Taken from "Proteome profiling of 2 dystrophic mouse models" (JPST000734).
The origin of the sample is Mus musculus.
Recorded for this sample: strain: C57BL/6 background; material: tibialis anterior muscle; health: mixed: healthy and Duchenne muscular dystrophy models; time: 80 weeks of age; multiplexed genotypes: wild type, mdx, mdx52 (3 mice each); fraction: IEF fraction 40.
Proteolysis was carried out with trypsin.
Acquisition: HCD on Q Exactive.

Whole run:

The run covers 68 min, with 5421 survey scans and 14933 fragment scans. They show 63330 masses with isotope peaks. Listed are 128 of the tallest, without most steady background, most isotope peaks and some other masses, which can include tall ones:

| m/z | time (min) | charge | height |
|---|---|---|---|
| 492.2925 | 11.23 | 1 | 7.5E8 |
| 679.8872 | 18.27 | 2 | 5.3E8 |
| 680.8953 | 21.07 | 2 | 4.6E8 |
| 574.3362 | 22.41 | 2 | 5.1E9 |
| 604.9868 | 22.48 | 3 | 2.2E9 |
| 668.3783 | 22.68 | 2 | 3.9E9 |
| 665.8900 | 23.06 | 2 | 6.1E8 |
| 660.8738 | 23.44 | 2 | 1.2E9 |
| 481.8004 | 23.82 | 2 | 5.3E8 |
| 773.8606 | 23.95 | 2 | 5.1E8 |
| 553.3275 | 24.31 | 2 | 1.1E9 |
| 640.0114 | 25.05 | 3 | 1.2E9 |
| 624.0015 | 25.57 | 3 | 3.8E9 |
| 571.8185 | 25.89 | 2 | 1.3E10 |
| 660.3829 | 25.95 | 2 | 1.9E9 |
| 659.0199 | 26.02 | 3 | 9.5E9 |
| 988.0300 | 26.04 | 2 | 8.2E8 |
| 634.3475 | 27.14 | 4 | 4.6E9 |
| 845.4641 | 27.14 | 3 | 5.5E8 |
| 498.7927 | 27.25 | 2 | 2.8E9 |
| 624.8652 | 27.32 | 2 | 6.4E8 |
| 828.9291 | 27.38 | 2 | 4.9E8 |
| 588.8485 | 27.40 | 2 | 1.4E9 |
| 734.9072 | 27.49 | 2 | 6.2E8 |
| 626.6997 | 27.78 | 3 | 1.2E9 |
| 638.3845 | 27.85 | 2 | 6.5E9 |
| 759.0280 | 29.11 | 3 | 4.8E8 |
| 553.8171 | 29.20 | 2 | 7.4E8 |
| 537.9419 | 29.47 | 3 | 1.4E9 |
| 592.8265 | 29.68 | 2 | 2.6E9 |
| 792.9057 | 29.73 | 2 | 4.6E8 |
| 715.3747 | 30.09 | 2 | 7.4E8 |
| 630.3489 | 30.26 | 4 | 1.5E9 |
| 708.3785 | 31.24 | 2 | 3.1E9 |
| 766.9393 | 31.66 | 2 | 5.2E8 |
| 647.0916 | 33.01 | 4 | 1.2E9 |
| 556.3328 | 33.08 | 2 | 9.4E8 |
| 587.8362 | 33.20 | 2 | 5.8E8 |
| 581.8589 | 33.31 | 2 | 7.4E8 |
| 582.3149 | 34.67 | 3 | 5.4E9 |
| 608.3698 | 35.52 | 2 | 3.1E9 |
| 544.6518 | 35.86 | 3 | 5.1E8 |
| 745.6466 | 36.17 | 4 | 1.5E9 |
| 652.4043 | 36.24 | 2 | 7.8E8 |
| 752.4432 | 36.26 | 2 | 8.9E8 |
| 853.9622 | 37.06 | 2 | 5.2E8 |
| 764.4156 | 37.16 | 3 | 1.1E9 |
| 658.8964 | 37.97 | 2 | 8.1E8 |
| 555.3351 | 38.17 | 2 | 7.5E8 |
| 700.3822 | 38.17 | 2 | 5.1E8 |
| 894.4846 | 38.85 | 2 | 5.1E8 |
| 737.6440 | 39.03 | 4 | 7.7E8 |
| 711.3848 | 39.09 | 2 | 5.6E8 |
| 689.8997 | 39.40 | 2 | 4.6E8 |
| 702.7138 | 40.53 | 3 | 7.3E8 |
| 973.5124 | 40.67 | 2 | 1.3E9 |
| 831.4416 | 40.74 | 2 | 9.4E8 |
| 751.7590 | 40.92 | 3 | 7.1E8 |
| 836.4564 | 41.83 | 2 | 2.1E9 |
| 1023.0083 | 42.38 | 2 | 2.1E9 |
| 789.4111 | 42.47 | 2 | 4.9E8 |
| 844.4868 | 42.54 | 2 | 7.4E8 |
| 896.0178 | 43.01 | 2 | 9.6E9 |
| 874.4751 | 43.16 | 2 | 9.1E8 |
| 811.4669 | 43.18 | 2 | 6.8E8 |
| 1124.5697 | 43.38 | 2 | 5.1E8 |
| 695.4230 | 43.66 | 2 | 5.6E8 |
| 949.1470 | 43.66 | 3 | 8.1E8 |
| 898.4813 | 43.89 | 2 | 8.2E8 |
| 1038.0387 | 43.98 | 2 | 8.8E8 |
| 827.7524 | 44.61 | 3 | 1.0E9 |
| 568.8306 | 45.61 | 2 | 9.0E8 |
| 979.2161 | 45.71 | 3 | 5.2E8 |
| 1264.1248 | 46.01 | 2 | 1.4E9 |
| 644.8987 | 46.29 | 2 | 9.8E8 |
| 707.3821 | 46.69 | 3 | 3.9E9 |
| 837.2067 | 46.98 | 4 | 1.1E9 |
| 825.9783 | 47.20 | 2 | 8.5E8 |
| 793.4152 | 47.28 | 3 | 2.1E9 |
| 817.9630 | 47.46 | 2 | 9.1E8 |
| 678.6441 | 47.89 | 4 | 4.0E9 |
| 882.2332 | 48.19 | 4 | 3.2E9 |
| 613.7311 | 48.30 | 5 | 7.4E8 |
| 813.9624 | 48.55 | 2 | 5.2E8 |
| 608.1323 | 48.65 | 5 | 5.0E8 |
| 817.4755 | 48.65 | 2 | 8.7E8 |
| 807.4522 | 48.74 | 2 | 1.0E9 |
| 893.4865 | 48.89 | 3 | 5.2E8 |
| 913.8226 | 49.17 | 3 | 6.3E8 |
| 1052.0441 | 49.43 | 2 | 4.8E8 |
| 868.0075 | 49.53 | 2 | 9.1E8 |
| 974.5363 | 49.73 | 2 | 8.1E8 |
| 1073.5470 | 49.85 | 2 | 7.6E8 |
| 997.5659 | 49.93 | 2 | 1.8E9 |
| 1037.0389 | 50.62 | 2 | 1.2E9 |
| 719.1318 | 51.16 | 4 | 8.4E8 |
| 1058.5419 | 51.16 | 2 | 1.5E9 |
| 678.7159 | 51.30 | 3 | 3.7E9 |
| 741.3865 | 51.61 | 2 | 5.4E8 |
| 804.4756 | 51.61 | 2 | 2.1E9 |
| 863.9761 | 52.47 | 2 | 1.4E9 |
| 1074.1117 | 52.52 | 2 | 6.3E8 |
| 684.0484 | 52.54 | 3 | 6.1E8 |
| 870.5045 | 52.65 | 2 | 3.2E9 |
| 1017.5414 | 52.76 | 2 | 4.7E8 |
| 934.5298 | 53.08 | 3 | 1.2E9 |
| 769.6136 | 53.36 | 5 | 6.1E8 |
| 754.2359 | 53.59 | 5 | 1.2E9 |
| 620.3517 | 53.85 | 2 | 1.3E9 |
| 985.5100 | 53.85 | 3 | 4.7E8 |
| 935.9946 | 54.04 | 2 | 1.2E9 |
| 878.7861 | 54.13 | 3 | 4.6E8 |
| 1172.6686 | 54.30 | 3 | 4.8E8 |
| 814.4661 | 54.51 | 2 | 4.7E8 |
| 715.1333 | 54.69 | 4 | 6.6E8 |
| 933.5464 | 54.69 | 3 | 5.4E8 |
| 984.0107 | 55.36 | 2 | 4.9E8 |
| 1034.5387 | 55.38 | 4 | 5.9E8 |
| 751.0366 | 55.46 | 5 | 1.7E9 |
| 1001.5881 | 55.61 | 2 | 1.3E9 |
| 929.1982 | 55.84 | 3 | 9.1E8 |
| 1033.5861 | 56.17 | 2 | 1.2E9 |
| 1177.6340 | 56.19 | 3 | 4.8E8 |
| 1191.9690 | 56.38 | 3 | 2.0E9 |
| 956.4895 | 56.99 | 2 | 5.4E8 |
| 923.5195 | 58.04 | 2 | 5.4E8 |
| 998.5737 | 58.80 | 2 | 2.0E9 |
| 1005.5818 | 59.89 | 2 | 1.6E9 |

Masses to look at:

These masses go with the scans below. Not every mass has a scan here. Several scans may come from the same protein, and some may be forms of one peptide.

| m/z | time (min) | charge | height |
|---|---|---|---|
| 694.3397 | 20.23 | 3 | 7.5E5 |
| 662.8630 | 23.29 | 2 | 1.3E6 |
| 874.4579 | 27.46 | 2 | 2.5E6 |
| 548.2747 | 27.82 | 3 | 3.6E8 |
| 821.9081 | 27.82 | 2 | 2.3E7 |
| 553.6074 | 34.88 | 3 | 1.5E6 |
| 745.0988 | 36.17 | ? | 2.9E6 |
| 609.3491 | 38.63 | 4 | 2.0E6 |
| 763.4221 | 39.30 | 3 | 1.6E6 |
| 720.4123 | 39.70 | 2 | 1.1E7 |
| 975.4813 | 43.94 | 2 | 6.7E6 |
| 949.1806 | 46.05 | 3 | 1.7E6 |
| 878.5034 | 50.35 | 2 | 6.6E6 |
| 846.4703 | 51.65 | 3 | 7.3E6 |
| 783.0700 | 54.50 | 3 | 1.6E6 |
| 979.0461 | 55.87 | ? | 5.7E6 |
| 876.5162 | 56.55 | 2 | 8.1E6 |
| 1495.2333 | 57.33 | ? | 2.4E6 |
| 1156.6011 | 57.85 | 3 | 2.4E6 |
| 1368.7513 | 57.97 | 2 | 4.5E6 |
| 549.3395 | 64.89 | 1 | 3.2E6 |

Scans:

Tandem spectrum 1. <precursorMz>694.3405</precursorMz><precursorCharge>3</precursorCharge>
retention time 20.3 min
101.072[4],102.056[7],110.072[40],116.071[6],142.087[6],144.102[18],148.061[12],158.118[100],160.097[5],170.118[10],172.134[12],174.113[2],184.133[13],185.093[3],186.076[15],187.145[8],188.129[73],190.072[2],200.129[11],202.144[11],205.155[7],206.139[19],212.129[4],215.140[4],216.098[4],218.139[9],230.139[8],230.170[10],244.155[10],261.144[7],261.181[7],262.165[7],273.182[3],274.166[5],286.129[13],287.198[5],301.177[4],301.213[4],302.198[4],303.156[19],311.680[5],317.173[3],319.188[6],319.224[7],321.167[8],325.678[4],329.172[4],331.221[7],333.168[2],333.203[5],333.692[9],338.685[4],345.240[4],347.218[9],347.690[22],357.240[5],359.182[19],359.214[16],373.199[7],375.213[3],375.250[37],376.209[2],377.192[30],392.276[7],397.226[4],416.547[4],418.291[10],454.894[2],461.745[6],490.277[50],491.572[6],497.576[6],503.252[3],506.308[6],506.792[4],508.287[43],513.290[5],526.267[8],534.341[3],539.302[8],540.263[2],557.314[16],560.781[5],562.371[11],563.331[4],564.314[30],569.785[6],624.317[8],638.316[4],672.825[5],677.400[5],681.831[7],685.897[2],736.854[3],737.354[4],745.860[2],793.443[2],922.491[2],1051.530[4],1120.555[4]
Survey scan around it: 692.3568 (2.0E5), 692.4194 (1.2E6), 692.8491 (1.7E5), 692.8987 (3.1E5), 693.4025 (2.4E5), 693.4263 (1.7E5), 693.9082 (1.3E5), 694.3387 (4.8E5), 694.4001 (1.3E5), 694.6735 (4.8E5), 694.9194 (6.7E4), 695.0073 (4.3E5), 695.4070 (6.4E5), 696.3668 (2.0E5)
ID: [TMT6plex]-EPTHVEESHSQQTTLE
P(correct): 99%
Alternative assignments: none found
Protein: Titin (Ttn, A2ASS6)
Identified fragments:
| m/z | ion |
|---|---|
| 110.072 | immonium H |
| 347.690 | b4(2+) |
| 557.314 | b3 |
| 359.214 | b1 |
| 148.061 | y1 |
| 230.170 | tag ion |
| 526.267 | b7(2+) |
| 539.302 | b3-18 |
| 681.831 | b10(2+) |
| 331.221 | a1 |
| 261.144 | y2 |
| 102.056 | immonium E |
| 461.745 | b6(2+) |
| 569.785 | b8(2+) |
| 560.781 | b8-18(2+) |
| 672.825 | b10-18(2+) |
| 101.072 | immonium Q |
| 338.685 | b4-18(2+) |
| 397.226 | b5(2+) |
| 737.354 | b11-17(2+) |
| 638.316 | b9(2+) |
| 1120.555 | b8-18 |
| 1051.530 | b7 |
| 736.854 | b11-18(2+) |
| 793.443 | b5 |
| 922.491 | b6 |
| 745.860 | b11(2+) |

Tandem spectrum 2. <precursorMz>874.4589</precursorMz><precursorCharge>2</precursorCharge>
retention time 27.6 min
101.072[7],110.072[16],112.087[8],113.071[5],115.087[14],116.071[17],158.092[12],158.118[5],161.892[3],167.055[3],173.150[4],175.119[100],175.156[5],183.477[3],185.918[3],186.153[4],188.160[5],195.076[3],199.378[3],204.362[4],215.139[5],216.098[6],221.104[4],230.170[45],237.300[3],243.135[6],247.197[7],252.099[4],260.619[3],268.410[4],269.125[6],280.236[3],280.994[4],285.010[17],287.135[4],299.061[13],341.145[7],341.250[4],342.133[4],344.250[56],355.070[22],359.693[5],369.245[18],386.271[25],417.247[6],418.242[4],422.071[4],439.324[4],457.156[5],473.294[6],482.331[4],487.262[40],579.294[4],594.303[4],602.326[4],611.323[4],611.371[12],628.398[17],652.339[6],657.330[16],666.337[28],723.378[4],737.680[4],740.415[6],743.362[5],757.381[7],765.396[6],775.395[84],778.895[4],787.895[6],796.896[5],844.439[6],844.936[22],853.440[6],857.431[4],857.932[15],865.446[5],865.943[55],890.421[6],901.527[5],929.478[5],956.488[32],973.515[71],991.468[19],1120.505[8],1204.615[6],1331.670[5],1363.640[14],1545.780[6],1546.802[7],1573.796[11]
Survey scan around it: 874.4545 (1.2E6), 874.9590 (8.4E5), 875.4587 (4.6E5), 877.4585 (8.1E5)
ID: [TMT6plex]-RLEETDE[Methyl]SQLER
P(correct): 85%
Alternative assignments: other (prob. 15%)
Protein: Titin (Ttn, A2ASS6)
Identified fragments:
| m/z | ion |
|---|---|
| 175.119 | y1 |
| 775.395 | y6 |
| 973.515 | b6 |
| 865.943 | p-17(2+) |
| 230.170 | tag ion |
| 487.262 | b6(2+) |
| 956.488 | b6-17 |
| 666.337 | b9(2+) |
| 386.271 | b1 |
| 991.468 | y8 |
| 628.398 | b3 |
| 657.330 | b9-18(2+) |
| 611.371 | b3-17 |
| 158.092 | y1-17 |
| 1573.796 | b11 |
| 1120.505 | y9 |
| 112.087 | immonium R-17 |
| 101.072 | immonium Q |
| 757.381 | y6-18 |
| 890.421 | y7 |
| 740.415 | b4-17 |
| 216.098 | internal-SQ |
| 417.247 | y3 |
| 243.135 | internal-LE |
| 865.446 | p-18(2+) |
| 215.139 | internal-LE-28 |
| 1331.670 | b9 |
| 482.331 | b2-17 |
| 287.135 | y2-17 |

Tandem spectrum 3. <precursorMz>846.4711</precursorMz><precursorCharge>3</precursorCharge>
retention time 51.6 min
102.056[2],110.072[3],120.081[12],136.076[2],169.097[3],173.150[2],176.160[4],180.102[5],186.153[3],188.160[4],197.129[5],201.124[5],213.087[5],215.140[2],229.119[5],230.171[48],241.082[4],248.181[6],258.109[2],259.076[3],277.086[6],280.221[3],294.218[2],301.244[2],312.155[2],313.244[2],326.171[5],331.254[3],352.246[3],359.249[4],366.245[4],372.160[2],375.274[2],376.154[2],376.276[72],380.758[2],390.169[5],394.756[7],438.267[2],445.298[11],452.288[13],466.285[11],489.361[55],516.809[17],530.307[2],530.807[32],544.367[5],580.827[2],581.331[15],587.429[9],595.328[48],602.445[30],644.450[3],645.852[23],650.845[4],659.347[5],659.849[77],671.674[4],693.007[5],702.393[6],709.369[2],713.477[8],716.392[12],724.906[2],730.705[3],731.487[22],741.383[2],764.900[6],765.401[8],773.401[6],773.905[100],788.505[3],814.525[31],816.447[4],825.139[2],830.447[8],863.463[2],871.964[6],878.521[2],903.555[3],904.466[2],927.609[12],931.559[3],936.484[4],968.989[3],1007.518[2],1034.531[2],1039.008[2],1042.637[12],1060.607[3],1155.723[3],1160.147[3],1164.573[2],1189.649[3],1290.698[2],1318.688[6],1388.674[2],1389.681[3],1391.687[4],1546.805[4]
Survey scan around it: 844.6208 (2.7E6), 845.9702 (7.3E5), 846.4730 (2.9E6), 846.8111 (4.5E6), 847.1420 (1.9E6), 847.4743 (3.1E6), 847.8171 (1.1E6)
ID: [TMT6plex]-K[TMT6plex]GSGE[Methyl]EEEIDIM[Oxidation]ELLK[TMT6plex]
P(correct): 90%
Alternative assignments: none found
Protein: Titin (Ttn, A2ASS6)
Identified fragments:
| m/z | ion |
|---|---|
| 773.905 | b10(2+) |
| 659.849 | b8(2+) |
| 376.276 | y1 |
| 489.361 | y2 |
| 595.328 | b7(2+) |
| 230.171 | tag ion |
| 530.807 | b6(2+) |
| 814.525 | y5-64 |
| 602.445 | y3 |
| 731.487 | b3 |
| 716.392 | b9(2+) |
| 927.609 | y6-64 |
| 1042.637 | y7-64 |
| 466.285 | b5(2+) |
| 587.429 | b1 |
| 713.477 | b3-18 |
| 830.447 | b11(2+) |
| 765.401 | b10-18(2+) isotope |
| 394.756 | b4(2+) |
| 764.900 | b10-18(2+) |
| 277.086 | internal-M[Oxidation]E |
| 1318.688 | b8 |
| 201.124 | internal-ID-28 |
| 229.119 | internal-ID |
| 390.169 | internal-IM[Oxidation]E |
| 1546.805 | b10 |
| 366.245 | b3(2+) |
| 359.249 | y1-17 |
| 650.845 | b8-18(2+) |
| 1189.649 | b7 |
| 1060.607 | b6 |
| 1155.723 | y8-64 |
| 259.076 | internal-M[Oxidation]E-18 |
| 931.559 | b5 |
| 644.450 | b2 |
| 788.505 | b4 |
| 102.056 | immonium E |
| 376.154 | internal-DIM[Oxidation] |
| 878.521 | y5 |
| 294.218 | b1(2+) |
| 1290.698 | a8 |
| 372.160 | internal-IM[Oxidation]E-18 |
| 825.139 | p-64(3+) |

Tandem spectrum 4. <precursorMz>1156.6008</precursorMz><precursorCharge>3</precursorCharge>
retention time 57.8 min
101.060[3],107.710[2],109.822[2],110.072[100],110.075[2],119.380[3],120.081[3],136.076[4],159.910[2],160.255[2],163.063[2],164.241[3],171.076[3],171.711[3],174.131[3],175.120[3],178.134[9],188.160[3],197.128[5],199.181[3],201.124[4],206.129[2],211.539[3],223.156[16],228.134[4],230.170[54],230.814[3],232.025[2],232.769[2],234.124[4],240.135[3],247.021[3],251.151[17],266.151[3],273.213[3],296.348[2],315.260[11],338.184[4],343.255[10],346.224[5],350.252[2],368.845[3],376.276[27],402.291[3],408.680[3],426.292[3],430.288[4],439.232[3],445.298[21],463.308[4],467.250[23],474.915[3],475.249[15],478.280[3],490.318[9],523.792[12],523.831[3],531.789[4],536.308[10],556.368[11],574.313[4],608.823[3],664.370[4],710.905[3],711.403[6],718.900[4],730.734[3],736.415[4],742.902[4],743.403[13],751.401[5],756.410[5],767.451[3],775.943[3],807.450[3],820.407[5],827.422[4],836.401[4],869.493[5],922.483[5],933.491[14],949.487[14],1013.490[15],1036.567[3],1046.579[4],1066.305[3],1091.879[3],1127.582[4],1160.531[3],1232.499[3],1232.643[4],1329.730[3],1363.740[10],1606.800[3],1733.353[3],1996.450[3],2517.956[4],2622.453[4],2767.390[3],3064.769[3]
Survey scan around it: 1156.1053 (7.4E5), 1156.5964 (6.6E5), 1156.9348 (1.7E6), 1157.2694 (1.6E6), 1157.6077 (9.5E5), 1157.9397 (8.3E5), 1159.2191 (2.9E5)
ID: [TMT6plex]-IM[Dioxidation]SENLLTSIHILNVDTADIGEYQC[Carbamidomethyl]K[TMT6plex]
P(correct): 40%
Alternative assignments: other (prob. 60%)
Protein: Titin (Ttn, A2ASS6), if the peptide is right
Identified fragments:
| m/z | ion |
|---|---|
| 110.072 | immonium H |
| 230.170 | tag ion |
| 376.276 | y1 |
| 1013.490 | y6 |
| 949.487 | b6 |
| 315.260 | a1 |
| 536.308 | y2 |
| 1363.740 | b10 |
| 343.255 | b1 |
| 1232.643 | b9-18 |
| 836.401 | b5 |
| 827.422 | y4 |
| 136.076 | immonium Y |
| 338.184 | internal-SIH |
| 664.370 | y3 |
| 478.280 | internal-HILN |
| 807.450 | b12(2+) |
| 439.232 | internal-TSIH |

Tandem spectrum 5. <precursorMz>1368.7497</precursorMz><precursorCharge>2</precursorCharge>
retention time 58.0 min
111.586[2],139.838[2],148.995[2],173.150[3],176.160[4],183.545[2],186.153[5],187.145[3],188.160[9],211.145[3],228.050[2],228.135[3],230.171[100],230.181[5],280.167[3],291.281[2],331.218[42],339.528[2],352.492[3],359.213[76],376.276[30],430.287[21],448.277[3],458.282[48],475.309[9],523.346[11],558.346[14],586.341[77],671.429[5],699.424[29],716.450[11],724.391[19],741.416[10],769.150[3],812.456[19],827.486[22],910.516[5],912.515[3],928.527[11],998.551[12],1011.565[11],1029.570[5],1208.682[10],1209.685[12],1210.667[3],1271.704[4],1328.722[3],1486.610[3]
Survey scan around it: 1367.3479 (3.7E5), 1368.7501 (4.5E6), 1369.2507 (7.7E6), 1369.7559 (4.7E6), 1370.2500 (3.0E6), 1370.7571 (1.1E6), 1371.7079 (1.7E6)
ID: [TMT6plex]-EVQLQTTIEGAEPISVAW[Dioxidation]FK[TMT6plex]
P(correct): 90%
Alternative assignments: none found
Protein: Titin (Ttn, A2ASS6)
Identified fragments:
| m/z | ion |
|---|---|
| 230.171 | tag ion |
| 586.341 | b3 |
| 359.213 | b1 |
| 458.282 | b2 |
| 331.218 | a1 |
| 376.276 | y1 |
| 699.424 | b4 |
| 827.486 | b5 |
| 430.287 | a2 |
| 724.391 | y3-17 |
| 812.456 | y4 |
| 558.346 | a3 |
| 1209.685 | y8 isotope |
| 998.551 | y6 |
| 523.346 | y2 |
| 1011.565 | b7-18 |
| 928.527 | b6 |
| 741.416 | y3 |
| 1208.682 | y8 |
| 910.516 | b6-18 |
| 671.429 | a4 |
| 1029.570 | b7 |
| 1271.704 | b9 |
| 211.145 | internal-PI |
| 1328.722 | b10 |
| 228.135 | internal-VQ |

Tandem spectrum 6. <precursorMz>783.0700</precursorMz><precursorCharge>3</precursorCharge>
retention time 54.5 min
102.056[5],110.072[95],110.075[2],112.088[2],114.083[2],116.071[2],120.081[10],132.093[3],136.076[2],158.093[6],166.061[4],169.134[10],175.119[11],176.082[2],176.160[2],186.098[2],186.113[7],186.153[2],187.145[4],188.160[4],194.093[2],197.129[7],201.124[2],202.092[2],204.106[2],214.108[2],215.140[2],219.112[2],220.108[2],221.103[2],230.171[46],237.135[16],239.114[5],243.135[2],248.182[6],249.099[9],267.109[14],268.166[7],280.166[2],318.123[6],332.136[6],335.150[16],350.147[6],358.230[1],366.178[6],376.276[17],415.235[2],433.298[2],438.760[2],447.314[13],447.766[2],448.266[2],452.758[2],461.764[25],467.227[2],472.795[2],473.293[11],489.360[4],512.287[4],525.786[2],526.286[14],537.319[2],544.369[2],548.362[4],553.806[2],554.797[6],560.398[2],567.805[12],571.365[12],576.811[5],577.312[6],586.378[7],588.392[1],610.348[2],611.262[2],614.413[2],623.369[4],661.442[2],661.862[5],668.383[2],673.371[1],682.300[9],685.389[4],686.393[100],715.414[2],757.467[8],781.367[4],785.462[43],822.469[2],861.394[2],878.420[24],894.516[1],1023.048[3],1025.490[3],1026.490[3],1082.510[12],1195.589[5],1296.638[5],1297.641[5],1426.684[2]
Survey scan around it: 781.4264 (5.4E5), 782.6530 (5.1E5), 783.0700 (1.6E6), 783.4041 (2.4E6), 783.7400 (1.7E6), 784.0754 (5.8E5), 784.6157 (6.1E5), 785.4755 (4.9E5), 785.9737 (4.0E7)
ID: [TMT6plex]-LK[Succinyl]DVHETLGFPVAFEC[Carbamidomethyl]R
P(correct): 85%
Alternative assignments: other (prob. 15%)
Protein: Titin (Ttn, A2ASS6)
Identified fragments:
| m/z | ion |
|---|---|
| 686.393 | b3 |
| 110.072 | immonium H |
| 230.171 | tag ion |
| 785.462 | b4 |
| 461.764 | b5(2+) |
| 878.420 | y7 |
| 335.150 | y2 |
| 237.135 | internal-VH |
| 526.286 | b6(2+) |
| 267.109 | internal-HE |
| 1082.510 | y9 |
| 571.365 | b2 |
| 567.805 | b7-18(2+) |
| 175.119 | y1 |
| 120.081 | immonium F |
| 169.134 | internal-PV-28 |
| 249.099 | internal-HE-18 |
| 682.300 | y5 |
| 757.467 | a4 |
| 197.129 | internal-PV |
| 268.166 | internal-PVA |
| 366.178 | internal-VHE |
| 577.312 | b7(2+) isotope |
| 318.123 | y2-17 |
| 158.093 | y1-17 |
| 102.056 | immonium E |
| 239.114 | internal-HE-28 |
| 1297.641 | y11 isotope |
| 576.811 | b7(2+) |
| 1296.638 | y11 |
| 1195.589 | y10 |
| 661.862 | b9(2+) |
| 781.367 | y6 |
| 187.145 | internal-TL-28 |
| 1026.490 | y8 isotope |
| 1025.490 | y8 |
| 861.394 | y7-17 |
| 467.227 | internal-VHET |
| 415.235 | internal-LGFP |
| 215.140 | internal-TL |
| 112.088 | immonium R-17 |
| 452.758 | b5-18(2+) |
| 219.112 | internal-AF |
| 668.383 | b3-18 |
| 611.262 | y4 |

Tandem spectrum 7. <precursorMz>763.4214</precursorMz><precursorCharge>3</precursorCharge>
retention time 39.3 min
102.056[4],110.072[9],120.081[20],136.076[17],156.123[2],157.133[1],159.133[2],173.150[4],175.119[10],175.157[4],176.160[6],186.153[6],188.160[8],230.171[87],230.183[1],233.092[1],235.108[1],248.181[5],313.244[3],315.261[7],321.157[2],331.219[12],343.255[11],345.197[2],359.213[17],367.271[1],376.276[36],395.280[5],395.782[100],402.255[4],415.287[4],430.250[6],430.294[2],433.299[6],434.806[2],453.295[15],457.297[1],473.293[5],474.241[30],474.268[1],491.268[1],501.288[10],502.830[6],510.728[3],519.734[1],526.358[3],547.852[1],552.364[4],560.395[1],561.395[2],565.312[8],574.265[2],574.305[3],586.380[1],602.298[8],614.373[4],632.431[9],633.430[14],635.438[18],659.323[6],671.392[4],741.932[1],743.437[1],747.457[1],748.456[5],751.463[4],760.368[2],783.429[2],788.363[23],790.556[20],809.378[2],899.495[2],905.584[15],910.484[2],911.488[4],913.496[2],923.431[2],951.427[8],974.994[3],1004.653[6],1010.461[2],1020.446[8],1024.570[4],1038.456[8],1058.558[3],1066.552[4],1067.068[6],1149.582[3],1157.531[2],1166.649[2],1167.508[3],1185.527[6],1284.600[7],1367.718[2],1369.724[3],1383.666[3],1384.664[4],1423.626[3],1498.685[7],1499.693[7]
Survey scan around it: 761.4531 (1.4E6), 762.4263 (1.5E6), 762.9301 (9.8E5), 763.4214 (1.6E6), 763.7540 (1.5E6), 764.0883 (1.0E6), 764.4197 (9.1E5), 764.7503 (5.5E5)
ID: [TMT6plex]-EDQGEYSFVVDGK[TMT6plex]K[TMT6plex]
P(correct): 99%
Alternative assignments: none found
Protein: Titin (Ttn, A2ASS6)
Identified fragments:
| m/z | ion |
|---|---|
| 395.782 | y3(2+) |
| 230.171 | tag ion |
| 376.276 | y1 |
| 474.241 | b2 |
| 788.363 | b5 |
| 790.556 | y3 |
| 120.081 | immonium F |
| 136.076 | immonium Y |
| 359.213 | b1 |
| 453.295 | y4(2+) |
| 905.584 | y4 |
| 331.219 | a1 |
| 1038.456 | b7 |
| 1020.446 | b7-18 |
| 602.298 | b3 |
| 951.427 | b6 |
| 1499.693 | b11 isotope |
| 1498.685 | b11 |
| 1284.600 | b9 |
| 502.830 | y5(2+) |
| 1185.527 | b8 |
| 1004.653 | y5 |
| 659.323 | b4 |
| 102.056 | immonium E |
| 552.364 | y6(2+) |
| 415.287 | internal-GK[TMT6plex] |
| 1384.664 | b10 isotope |
| 574.305 | a3 |
| 1167.508 | b8-18 |
| 1383.666 | b10 |
| 923.431 | a6 |
| 1010.461 | a7 |
| 1157.531 | a8 |
| 899.495 | y12-17(2+) |
| 760.368 | a5 |
| 367.271 | y2(2+) |
| 235.108 | internal-SF |
Apparently also in the isolation window: [TMT6plex]-EAALGAGFSDK[TMT6plex], 2+, precursor 762.43. Ions: b2 430.250, b3 501.288, b4 614.373, b5 671.392, y7 910.484

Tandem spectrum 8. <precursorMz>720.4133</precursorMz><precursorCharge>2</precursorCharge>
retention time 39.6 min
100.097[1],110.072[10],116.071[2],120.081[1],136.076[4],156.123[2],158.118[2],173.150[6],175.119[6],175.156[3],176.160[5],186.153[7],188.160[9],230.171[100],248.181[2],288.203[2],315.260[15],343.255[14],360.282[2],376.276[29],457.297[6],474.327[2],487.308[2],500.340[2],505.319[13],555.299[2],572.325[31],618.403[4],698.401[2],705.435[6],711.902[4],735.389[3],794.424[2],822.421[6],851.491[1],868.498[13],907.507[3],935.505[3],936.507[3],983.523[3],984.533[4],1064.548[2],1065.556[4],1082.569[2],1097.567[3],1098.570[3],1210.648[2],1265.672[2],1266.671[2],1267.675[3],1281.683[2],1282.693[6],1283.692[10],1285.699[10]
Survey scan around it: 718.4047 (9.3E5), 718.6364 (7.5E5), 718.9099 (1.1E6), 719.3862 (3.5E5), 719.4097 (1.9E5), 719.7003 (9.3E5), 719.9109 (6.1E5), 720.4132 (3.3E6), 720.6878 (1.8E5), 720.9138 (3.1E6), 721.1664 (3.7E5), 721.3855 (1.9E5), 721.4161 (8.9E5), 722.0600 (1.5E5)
ID: [TMT6plex]-LNDYSIEK[TMT6plex]
P(correct): 99%
Alternative assignments: none found
Protein: Titin (Ttn, A2ASS6)
Identified fragments:
| m/z | ion |
|---|---|
| 230.171 | tag ion |
| 572.325 | b3 |
| 376.276 | y1 |
| 315.260 | a1 |
| 343.255 | b1 |
| 505.319 | y2 |
| 868.498 | y5 |
| 457.297 | b2 |
| 705.435 | y4 |
| 822.421 | b5 |
| 136.076 | immonium Y |
| 711.902 | p-17(2+) |
| 618.403 | y3 |
| 1098.570 | y7 isotope |
| 907.507 | a6 |
| 936.507 | b6 isotope |
| 735.389 | b4 |
| 935.505 | b6 |
| 1097.567 | y7 |
| 983.523 | y6 |
| 1064.548 | b7 |
| 794.424 | a5 |
| 487.308 | y2-18 |
| 555.299 | b3-17 |

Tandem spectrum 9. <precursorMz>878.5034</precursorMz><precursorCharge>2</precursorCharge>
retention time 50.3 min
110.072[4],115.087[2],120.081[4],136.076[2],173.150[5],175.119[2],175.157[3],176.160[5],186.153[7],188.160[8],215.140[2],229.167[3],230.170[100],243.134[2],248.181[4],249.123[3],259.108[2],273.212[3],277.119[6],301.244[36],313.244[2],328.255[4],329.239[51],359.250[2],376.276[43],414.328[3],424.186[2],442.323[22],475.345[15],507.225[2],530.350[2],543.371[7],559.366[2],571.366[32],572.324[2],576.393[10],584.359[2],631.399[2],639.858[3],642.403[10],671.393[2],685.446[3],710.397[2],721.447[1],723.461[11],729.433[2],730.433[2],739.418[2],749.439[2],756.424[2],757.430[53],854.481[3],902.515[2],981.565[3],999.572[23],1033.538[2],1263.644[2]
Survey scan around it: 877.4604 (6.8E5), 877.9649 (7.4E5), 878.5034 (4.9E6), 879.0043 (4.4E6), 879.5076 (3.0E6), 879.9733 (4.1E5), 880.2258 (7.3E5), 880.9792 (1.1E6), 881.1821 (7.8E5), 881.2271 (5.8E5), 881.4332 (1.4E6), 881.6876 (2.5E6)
ID: no confident match

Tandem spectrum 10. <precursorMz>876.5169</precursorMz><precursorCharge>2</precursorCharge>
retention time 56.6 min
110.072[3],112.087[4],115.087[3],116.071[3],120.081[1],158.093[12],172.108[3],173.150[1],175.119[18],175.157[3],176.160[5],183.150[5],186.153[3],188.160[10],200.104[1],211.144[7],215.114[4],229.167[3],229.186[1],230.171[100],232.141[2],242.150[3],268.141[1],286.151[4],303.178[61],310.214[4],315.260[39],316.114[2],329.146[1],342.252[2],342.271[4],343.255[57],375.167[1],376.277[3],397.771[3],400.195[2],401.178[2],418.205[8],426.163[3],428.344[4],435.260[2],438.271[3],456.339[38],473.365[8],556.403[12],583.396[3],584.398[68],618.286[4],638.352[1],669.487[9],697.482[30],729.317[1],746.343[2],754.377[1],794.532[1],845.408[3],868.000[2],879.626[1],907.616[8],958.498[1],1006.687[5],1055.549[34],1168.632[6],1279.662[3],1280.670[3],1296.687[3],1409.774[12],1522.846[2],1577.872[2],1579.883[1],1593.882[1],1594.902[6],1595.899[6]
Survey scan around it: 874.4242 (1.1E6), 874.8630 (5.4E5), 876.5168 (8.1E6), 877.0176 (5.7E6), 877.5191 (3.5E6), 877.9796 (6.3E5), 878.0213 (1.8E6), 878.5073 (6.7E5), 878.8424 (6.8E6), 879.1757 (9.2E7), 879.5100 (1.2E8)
ID: [TMT6plex]-ILQLPLVQAEDAGR
P(correct): 99%
Alternative assignments: none found
Protein: Hemicentin-2 (Hmcn2, A2AJ76)
Identified fragments:
| m/z | ion |
|---|---|
| 230.171 | tag ion |
| 584.398 | b3 |
| 303.178 | y3 |
| 343.255 | b1 |
| 315.260 | a1 |
| 456.339 | b2 |
| 1055.549 | y10 |
| 697.482 | b4 |
| 175.119 | y1 |
| 158.093 | y1-17 |
| 1409.774 | y13 |
| 556.403 | a3 |
| 669.487 | a4 |
| 418.205 | y4 |
| 907.616 | b6 |
| 211.144 | internal-LP |
| 1168.632 | y11 |
| 183.150 | internal-LP-28 |
| 1006.687 | b7 |
| 286.151 | y3-17 |
| 215.114 | y2-17 |
| 618.286 | y6 |
| 112.087 | immonium R-17 |
| 310.214 | internal-PLV |
| 428.344 | a2 |
| 438.271 | internal-PLVQ |
| 1280.670 | y12-17 isotope |
| 1296.687 | y12 |
| 1279.662 | y12-17 |
| 845.408 | y8 |
| 172.108 | internal-QA-28 |
| 242.150 | internal-LQ |
| 232.141 | y2 |
| 868.000 | p-17(2+) |
| 400.195 | y4-18 |
| 401.178 | y4-17 |
| 316.114 | internal-AED |
| 746.343 | y7 |
| 638.352 | internal-PLVQAE |
| 329.146 | internal-QAE |
| 200.104 | internal-QA |
| 729.317 | y7-17 |
| 879.626 | a6 |
| 958.498 | y9 |
| 794.532 | b5 |

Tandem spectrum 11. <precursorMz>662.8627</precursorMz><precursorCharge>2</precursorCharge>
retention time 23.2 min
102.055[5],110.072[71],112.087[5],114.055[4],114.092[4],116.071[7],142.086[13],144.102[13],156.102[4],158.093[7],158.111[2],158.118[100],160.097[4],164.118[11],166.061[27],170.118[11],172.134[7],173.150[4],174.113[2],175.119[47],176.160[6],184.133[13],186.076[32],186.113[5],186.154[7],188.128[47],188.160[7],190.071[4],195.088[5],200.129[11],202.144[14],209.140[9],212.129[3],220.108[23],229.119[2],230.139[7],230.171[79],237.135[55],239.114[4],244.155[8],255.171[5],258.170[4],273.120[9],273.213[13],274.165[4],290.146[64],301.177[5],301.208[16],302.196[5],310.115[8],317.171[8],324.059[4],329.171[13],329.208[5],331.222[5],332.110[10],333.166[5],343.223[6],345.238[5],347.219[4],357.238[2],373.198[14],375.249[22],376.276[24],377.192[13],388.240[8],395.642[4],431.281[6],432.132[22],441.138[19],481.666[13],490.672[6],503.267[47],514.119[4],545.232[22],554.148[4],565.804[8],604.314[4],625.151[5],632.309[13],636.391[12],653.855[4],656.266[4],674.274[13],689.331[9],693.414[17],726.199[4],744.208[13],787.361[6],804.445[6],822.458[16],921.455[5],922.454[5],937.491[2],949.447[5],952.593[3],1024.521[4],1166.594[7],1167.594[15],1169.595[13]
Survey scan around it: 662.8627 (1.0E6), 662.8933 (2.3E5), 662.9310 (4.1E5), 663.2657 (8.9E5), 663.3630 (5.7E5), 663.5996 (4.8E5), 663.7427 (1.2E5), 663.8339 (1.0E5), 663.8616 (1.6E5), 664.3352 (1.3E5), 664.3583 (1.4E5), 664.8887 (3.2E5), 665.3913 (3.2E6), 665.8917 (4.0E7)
ID: [TMT6plex]-ASDEGPYK[TMT6plex]
P(correct): 99%
Alternative assignments: none found
Protein: Titin (Ttn, A2ASS6)
Identified fragments:
| m/z | ion |
|---|---|
| 230.171 | tag ion |
| 503.267 | b3 |
| 376.276 | y1 |
| 693.414 | y4 |
| 301.208 | b1 |
| 822.458 | y5 |
| 273.213 | a1 |
| 632.309 | b4 |
| 636.391 | y3 |
| 689.331 | b5 |
| 388.240 | b2 |
| 804.445 | y5-18 |
| 949.447 | b7 |
| 102.055 | immonium E |
| 921.455 | a7 |
| 1024.521 | y7 |
| 653.855 | p-18(2+) |
| 604.314 | a4 |
| 937.491 | y6 |

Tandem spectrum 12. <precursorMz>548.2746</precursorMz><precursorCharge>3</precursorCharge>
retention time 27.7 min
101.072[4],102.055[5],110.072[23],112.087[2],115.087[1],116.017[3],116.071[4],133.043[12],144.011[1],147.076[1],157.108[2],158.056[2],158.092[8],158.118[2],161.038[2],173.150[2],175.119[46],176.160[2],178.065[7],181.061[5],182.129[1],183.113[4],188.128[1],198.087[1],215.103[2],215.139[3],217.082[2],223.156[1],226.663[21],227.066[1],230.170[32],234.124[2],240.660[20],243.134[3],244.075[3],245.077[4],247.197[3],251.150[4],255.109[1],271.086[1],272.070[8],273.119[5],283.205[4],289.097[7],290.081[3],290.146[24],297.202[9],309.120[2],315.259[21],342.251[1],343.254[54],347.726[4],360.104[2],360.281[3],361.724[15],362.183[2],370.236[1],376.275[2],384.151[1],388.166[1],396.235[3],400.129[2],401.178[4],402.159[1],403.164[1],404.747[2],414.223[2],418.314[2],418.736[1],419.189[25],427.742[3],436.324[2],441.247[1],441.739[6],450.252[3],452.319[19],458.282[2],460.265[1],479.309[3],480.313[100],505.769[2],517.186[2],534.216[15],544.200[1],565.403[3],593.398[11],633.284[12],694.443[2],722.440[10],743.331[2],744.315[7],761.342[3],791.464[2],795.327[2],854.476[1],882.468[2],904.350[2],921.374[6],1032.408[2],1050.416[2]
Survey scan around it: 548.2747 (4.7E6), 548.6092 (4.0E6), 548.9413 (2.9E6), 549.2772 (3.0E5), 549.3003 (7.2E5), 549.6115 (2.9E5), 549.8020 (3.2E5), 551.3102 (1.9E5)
ID: [TMT6plex]-IHLEC[Carbamidomethyl]QVDEDR
P(correct): 99%
Alternative assignments: none found
Protein: Titin (Ttn, A2ASS6)
Identified fragments:
| m/z | ion |
|---|---|
| 480.313 | b2 |
| 343.254 | b1 |
| 175.119 | y1 |
| 230.170 | tag ion |
| 419.189 | y3 |
| 290.146 | y2 |
| 110.072 | immonium H |
| 315.259 | a1 |
| 240.660 | b2(2+) |
| 452.319 | a2 |
| 361.724 | b4(2+) |
| 534.216 | y4 |
| 633.284 | y5 |
| 133.043 | immonium C(cam) |
| 593.398 | b3 |
| 722.440 | b4 |
| 297.202 | b3(2+) |
| 272.070 | internal-EC[Carbamidomethyl]-18 |
| 158.092 | y1-17 |
| 289.097 | internal-C[Carbamidomethyl]Q |
| 744.315 | y6-17 |
| 921.374 | y7 |
| 441.739 | b5(2+) |
| 273.119 | y2-17 |
| 102.055 | immonium E |
| 401.178 | y3-18 |
| 101.072 | immonium Q |
| 251.150 | internal-HL |
| 245.077 | internal-DE |
| 565.403 | a3 |
| 761.342 | y6 |
| 243.134 | internal-LE |
| 215.139 | internal-LE-28 |
| 290.081 | internal-EC[Carbamidomethyl] |
| 112.087 | immonium R-17 |
| 1050.416 | y8 |
| 743.331 | y6-18 |
| 694.443 | a4 |
| 157.108 | y1-18 |
| 217.082 | internal-DE-28 |
| 517.186 | y4-17 |
| 505.769 | b6(2+) |
| 882.468 | b5 |
| 904.350 | y7-17 |
| 215.103 | internal-VD |
| 1032.408 | y8-18 |
| 360.104 | internal-DED |
| 388.166 | internal-C[Carbamidomethyl]QV |
| 403.164 | internal-LEC[Carbamidomethyl] |
| 223.156 | internal-HL-28 |
| 227.066 | internal-DE-18 |
| 854.476 | a5 |
| 402.159 | y3-17 |

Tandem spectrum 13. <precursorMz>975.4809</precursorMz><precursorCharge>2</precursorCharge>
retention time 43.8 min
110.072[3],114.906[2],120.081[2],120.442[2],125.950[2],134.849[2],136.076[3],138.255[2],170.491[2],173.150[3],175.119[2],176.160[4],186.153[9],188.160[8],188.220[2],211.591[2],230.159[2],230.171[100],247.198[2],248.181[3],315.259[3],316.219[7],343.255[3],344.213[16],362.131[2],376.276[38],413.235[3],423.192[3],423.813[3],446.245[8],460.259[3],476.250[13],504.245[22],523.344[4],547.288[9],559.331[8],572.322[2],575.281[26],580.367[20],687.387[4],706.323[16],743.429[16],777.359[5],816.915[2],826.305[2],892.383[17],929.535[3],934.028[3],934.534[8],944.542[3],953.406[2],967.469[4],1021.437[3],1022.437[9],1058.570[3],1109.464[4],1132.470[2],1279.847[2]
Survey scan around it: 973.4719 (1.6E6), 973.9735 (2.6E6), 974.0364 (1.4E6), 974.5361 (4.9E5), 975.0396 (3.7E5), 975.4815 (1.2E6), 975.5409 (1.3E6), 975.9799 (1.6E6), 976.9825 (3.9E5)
ID: [TMT6plex]-NC[Carbamidomethyl]AMADESVYGFK[TMT6plex]
P(correct): 99%
Alternative assignments: none found
Protein: Titin (Ttn, A2ASS6)
Identified fragments:
| m/z | ion |
|---|---|
| 230.171 | tag ion |
| 376.276 | y1 |
| 575.281 | b3 |
| 504.245 | b2 |
| 580.367 | y3 |
| 892.383 | b6 |
| 743.429 | y4 |
| 706.323 | b4 |
| 344.213 | b1 |
| 476.250 | a2 |
| 547.288 | a3 |
| 316.219 | a1 |
| 777.359 | b5 |
| 523.344 | y2 |
| 1021.437 | b7 |
| 1058.570 | y7 |
| 929.535 | y6 |
| 136.076 | immonium Y |
| 120.081 | immonium F |

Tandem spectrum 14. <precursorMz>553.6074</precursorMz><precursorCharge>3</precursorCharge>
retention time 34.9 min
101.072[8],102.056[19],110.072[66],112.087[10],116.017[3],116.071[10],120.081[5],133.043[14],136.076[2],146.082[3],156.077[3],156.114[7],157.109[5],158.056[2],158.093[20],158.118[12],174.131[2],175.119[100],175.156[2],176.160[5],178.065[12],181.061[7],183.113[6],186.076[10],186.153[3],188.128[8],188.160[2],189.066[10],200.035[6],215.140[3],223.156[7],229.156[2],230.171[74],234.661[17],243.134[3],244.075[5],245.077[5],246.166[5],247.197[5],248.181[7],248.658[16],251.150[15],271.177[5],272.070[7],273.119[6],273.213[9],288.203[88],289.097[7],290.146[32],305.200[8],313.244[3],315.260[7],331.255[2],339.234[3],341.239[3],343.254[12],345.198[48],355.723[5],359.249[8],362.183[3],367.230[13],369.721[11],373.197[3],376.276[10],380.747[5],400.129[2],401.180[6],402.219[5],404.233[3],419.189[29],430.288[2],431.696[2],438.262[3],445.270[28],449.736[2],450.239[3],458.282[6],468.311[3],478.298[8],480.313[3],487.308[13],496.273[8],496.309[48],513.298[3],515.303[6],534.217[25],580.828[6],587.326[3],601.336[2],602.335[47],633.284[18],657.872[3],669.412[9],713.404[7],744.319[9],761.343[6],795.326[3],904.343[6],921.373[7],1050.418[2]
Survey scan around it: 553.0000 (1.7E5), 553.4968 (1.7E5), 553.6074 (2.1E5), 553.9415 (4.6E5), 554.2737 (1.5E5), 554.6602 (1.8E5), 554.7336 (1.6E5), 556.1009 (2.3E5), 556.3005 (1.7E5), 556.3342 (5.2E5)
Against scan 12, this peptide measures about 16.00 Da heavier. The peaks in common include scan 12's y1, y2, y3, y4, y5, y6, y7 and y8. Shifted by that mass, divided by the ion's charge: scan 12's b2 to 496.309, b2(2+) to 248.658, b3(2+) to 305.200, b4(2+) to 369.721, b5(2+) to 449.736.
ID: [TMT6plex]-IH[Oxidation]LEC[Carbamidomethyl]QVDEDR
P(correct): 75%
Alternative assignments: other (prob. 25%)
Protein: Titin (Ttn, A2ASS6), if the peptide is right
Identified fragments:
| m/z | ion |
|---|---|
| 175.119 | y1 |
| 230.171 | tag ion |
| 110.072 | immonium H |
| 496.309 | b2 |
| 290.146 | y2 |
| 419.189 | y3 |
| 534.217 | y4 |
| 158.093 | y1-17 |
| 102.056 | immonium E |
| 633.284 | y5 |
| 248.658 | b2(2+) |
| 133.043 | immonium C(cam) |
| 343.254 | b1 |
| 369.721 | b4(2+) |
| 112.087 | immonium R-17 |
| 744.319 | y6-17 |
| 478.298 | b2-18 |
| 101.072 | immonium Q |
| 305.200 | b3(2+) |
| 315.260 | a1 |
| 921.373 | y7 |
| 401.180 | y3-18 |
| 761.343 | y6 |
| 273.119 | y2-17 |
| 904.343 | y7-17 |
| 157.109 | y1-18 |
| 468.311 | a2 |
| 1050.418 | y8 |
| 449.736 | b5(2+) |

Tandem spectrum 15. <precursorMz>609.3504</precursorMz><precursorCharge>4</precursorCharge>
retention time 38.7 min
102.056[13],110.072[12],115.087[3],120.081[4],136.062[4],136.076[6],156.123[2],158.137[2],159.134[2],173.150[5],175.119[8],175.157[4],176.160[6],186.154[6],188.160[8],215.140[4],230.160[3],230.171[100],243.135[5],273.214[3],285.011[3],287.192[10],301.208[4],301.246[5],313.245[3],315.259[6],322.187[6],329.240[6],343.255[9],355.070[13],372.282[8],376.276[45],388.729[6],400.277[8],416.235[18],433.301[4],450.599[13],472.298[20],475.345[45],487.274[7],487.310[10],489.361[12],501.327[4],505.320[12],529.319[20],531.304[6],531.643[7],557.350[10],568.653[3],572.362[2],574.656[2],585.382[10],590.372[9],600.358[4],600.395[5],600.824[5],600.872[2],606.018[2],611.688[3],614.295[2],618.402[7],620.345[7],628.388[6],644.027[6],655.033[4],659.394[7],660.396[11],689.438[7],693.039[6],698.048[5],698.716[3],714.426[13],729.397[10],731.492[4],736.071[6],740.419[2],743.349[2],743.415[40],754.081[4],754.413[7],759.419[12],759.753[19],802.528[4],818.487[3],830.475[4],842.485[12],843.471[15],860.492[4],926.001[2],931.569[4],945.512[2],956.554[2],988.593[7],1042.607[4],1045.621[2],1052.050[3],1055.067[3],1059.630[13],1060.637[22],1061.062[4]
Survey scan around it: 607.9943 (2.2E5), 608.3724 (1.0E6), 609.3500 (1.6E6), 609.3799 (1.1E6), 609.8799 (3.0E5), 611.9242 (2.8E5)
ID: [TMT6plex]-LEIEELEK[TMT6plex]SERDEK[TMT6plex]
P(correct): 99%
Alternative assignments: none found
Protein: Titin (Ttn, A2ASS6)
Identified fragments:
| m/z | ion |
|---|---|
| 230.171 | tag ion |
| 376.276 | y1 |
| 472.298 | b2 |
| 843.471 | b5 |
| 714.426 | b4 |
| 102.056 | immonium E |
| 450.599 | y7(3+) |
| 759.419 | y4-17 |
| 505.320 | y2 |
| 487.310 | y2-18 |
| 585.382 | b3 |
| 343.255 | b1 |
| 620.345 | y3 |
| 531.643 | y9(3+) isotope |
| 644.027 | b12(3+) |
| 315.259 | a1 |
| 531.304 | y9(3+) |
| 388.729 | y4(2+) |
| 698.048 | y13(3+) |
| 600.395 | internal-LEK[TMT6plex] |
| 655.033 | y12(3+) |
| 956.554 | b6 |
Apparently also in the isolation window: [TMT6plex]-ADAIEIK[TMT6plex], 2+, precursor 609.38. Ions: b2 416.235, b3 487.274, y2 489.361, b4 600.358, y3 618.402, b5 729.397, y4 731.492, y5 802.528, b6 842.485

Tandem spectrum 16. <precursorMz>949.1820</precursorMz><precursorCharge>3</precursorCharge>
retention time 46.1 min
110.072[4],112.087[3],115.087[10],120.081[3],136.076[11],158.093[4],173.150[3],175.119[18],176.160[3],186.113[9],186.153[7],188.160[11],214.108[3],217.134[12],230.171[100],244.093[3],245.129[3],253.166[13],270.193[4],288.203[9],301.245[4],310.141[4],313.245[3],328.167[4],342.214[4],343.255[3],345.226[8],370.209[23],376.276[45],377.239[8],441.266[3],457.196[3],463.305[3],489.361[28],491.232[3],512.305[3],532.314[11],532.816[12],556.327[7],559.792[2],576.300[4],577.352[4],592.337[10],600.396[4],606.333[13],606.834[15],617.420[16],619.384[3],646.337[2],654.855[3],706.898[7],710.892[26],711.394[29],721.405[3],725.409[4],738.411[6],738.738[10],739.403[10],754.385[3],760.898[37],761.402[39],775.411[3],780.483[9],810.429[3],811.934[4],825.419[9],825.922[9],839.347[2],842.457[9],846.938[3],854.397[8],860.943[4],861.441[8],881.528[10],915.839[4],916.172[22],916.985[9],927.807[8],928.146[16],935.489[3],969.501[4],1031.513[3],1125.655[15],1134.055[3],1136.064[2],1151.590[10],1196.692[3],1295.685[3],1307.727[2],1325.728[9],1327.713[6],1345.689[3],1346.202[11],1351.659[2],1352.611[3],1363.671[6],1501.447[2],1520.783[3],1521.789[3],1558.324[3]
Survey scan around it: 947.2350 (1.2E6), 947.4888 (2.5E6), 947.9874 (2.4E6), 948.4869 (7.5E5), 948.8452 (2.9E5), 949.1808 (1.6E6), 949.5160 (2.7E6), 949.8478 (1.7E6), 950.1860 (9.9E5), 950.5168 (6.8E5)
ID: [TMT6plex]-LRPGSGGEK[Succinyl]PPDEAPFTYQLK[TMT6plex]
P(correct): 80%
Alternative assignments: other (prob. 20%)
Protein: Titin (Ttn, A2ASS6), if the peptide is right
Identified fragments:
| m/z | ion |
|---|---|
| 230.171 | tag ion |
| 376.276 | y1 |
| 761.402 | b12(2+) isotope |
| 760.898 | b12(2+) |
| 489.361 | y2 |
| 617.420 | y3 |
| 1125.655 | y7 |
| 606.834 | b9(2+) isotope |
| 606.333 | b9(2+) |
| 136.076 | immonium Y |
| 881.528 | y5 |
| 825.922 | b13(2+) isotope |
| 1325.728 | y9 |
| 780.483 | y4 |
| 825.419 | b13(2+) |
| 600.396 | y3-17 |
| 860.943 | b14(2+) |
| 310.141 | internal-PPD |
| 120.081 | immonium F |
| 1196.692 | y8 |
| 1521.789 | b12 isotope |
| 654.855 | b10(2+) |
| 244.093 | internal-GGE |
| 441.266 | y5(2+) |
| 112.087 | immonium R-17 |
| 1520.783 | b12 |
| 343.255 | b1 |
| 646.337 | b10-17(2+) |
| 1307.727 | y9-18 |

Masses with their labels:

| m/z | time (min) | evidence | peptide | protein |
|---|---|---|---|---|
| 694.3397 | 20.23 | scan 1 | [TMT6plex]-EPTHVEESHSQQTTLE | Ttn |
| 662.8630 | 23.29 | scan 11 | [TMT6plex]-ASDEGPYK[TMT6plex] | Ttn |
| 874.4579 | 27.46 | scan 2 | [TMT6plex]-RLEETDE[Methyl]SQLER | Ttn |
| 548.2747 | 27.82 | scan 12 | [TMT6plex]-IHLEC[Carbamidomethyl]QVDEDR | Ttn |
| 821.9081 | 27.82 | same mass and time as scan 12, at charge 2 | [TMT6plex]-IHLEC[Carbamidomethyl]QVDEDR | Ttn |
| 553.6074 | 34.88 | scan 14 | [TMT6plex]-IH[Oxidation]LEC[Carbamidomethyl]QVDEDR (uncertain) | Ttn, if the peptide is right |
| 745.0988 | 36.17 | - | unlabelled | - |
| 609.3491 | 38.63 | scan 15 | [TMT6plex]-LEIEELEK[TMT6plex]SERDEK[TMT6plex] | Ttn |
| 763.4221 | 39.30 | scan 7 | [TMT6plex]-EDQGEYSFVVDGK[TMT6plex]K[TMT6plex] | Ttn |
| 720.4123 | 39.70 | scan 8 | [TMT6plex]-LNDYSIEK[TMT6plex] | Ttn |
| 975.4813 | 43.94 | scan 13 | [TMT6plex]-NC[Carbamidomethyl]AMADESVYGFK[TMT6plex] | Ttn |
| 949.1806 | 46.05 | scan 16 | [TMT6plex]-LRPGSGGEK[Succinyl]PPDEAPFTYQLK[TMT6plex] (uncertain) | Ttn, if the peptide is right |
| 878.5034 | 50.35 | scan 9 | unlabelled | - |
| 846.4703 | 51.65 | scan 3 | [TMT6plex]-K[TMT6plex]GSGE[Methyl]EEEIDIM[Oxidation]ELLK[TMT6plex] | Ttn |
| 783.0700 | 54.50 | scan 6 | [TMT6plex]-LK[Succinyl]DVHETLGFPVAFEC[Carbamidomethyl]R | Ttn |
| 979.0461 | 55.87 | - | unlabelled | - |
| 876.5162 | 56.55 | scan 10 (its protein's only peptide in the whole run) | [TMT6plex]-ILQLPLVQAEDAGR | Hmcn2 (rests on one peptide) |
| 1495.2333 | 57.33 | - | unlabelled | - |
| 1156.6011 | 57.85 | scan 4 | [TMT6plex]-IM[Dioxidation]SENLLTSIHILNVDTADIGEYQC[Carbamidomethyl]K[TMT6plex] (only a guess) | Ttn, if the peptide is right |
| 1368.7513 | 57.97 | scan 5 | [TMT6plex]-EVQLQTTIEGAEPISVAW[Dioxidation]FK[TMT6plex] | Ttn |
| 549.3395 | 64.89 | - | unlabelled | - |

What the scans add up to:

- Scans 1, 2, 3, 5, 6, 7, 8, 11, 12, 13 and 15: 11 peptides of Titin (Ttn, A2ASS6). These scans cover residues 720-735, 1448-1459, 2337-2350, 2515-2522, 2774-2786, 4549-4559, 8010-8026, 8396-8415, 8762-8769, 9457-9472 and 9512-9525 of its 35213 residues. Scans 4, 14 and 16 may belong here too.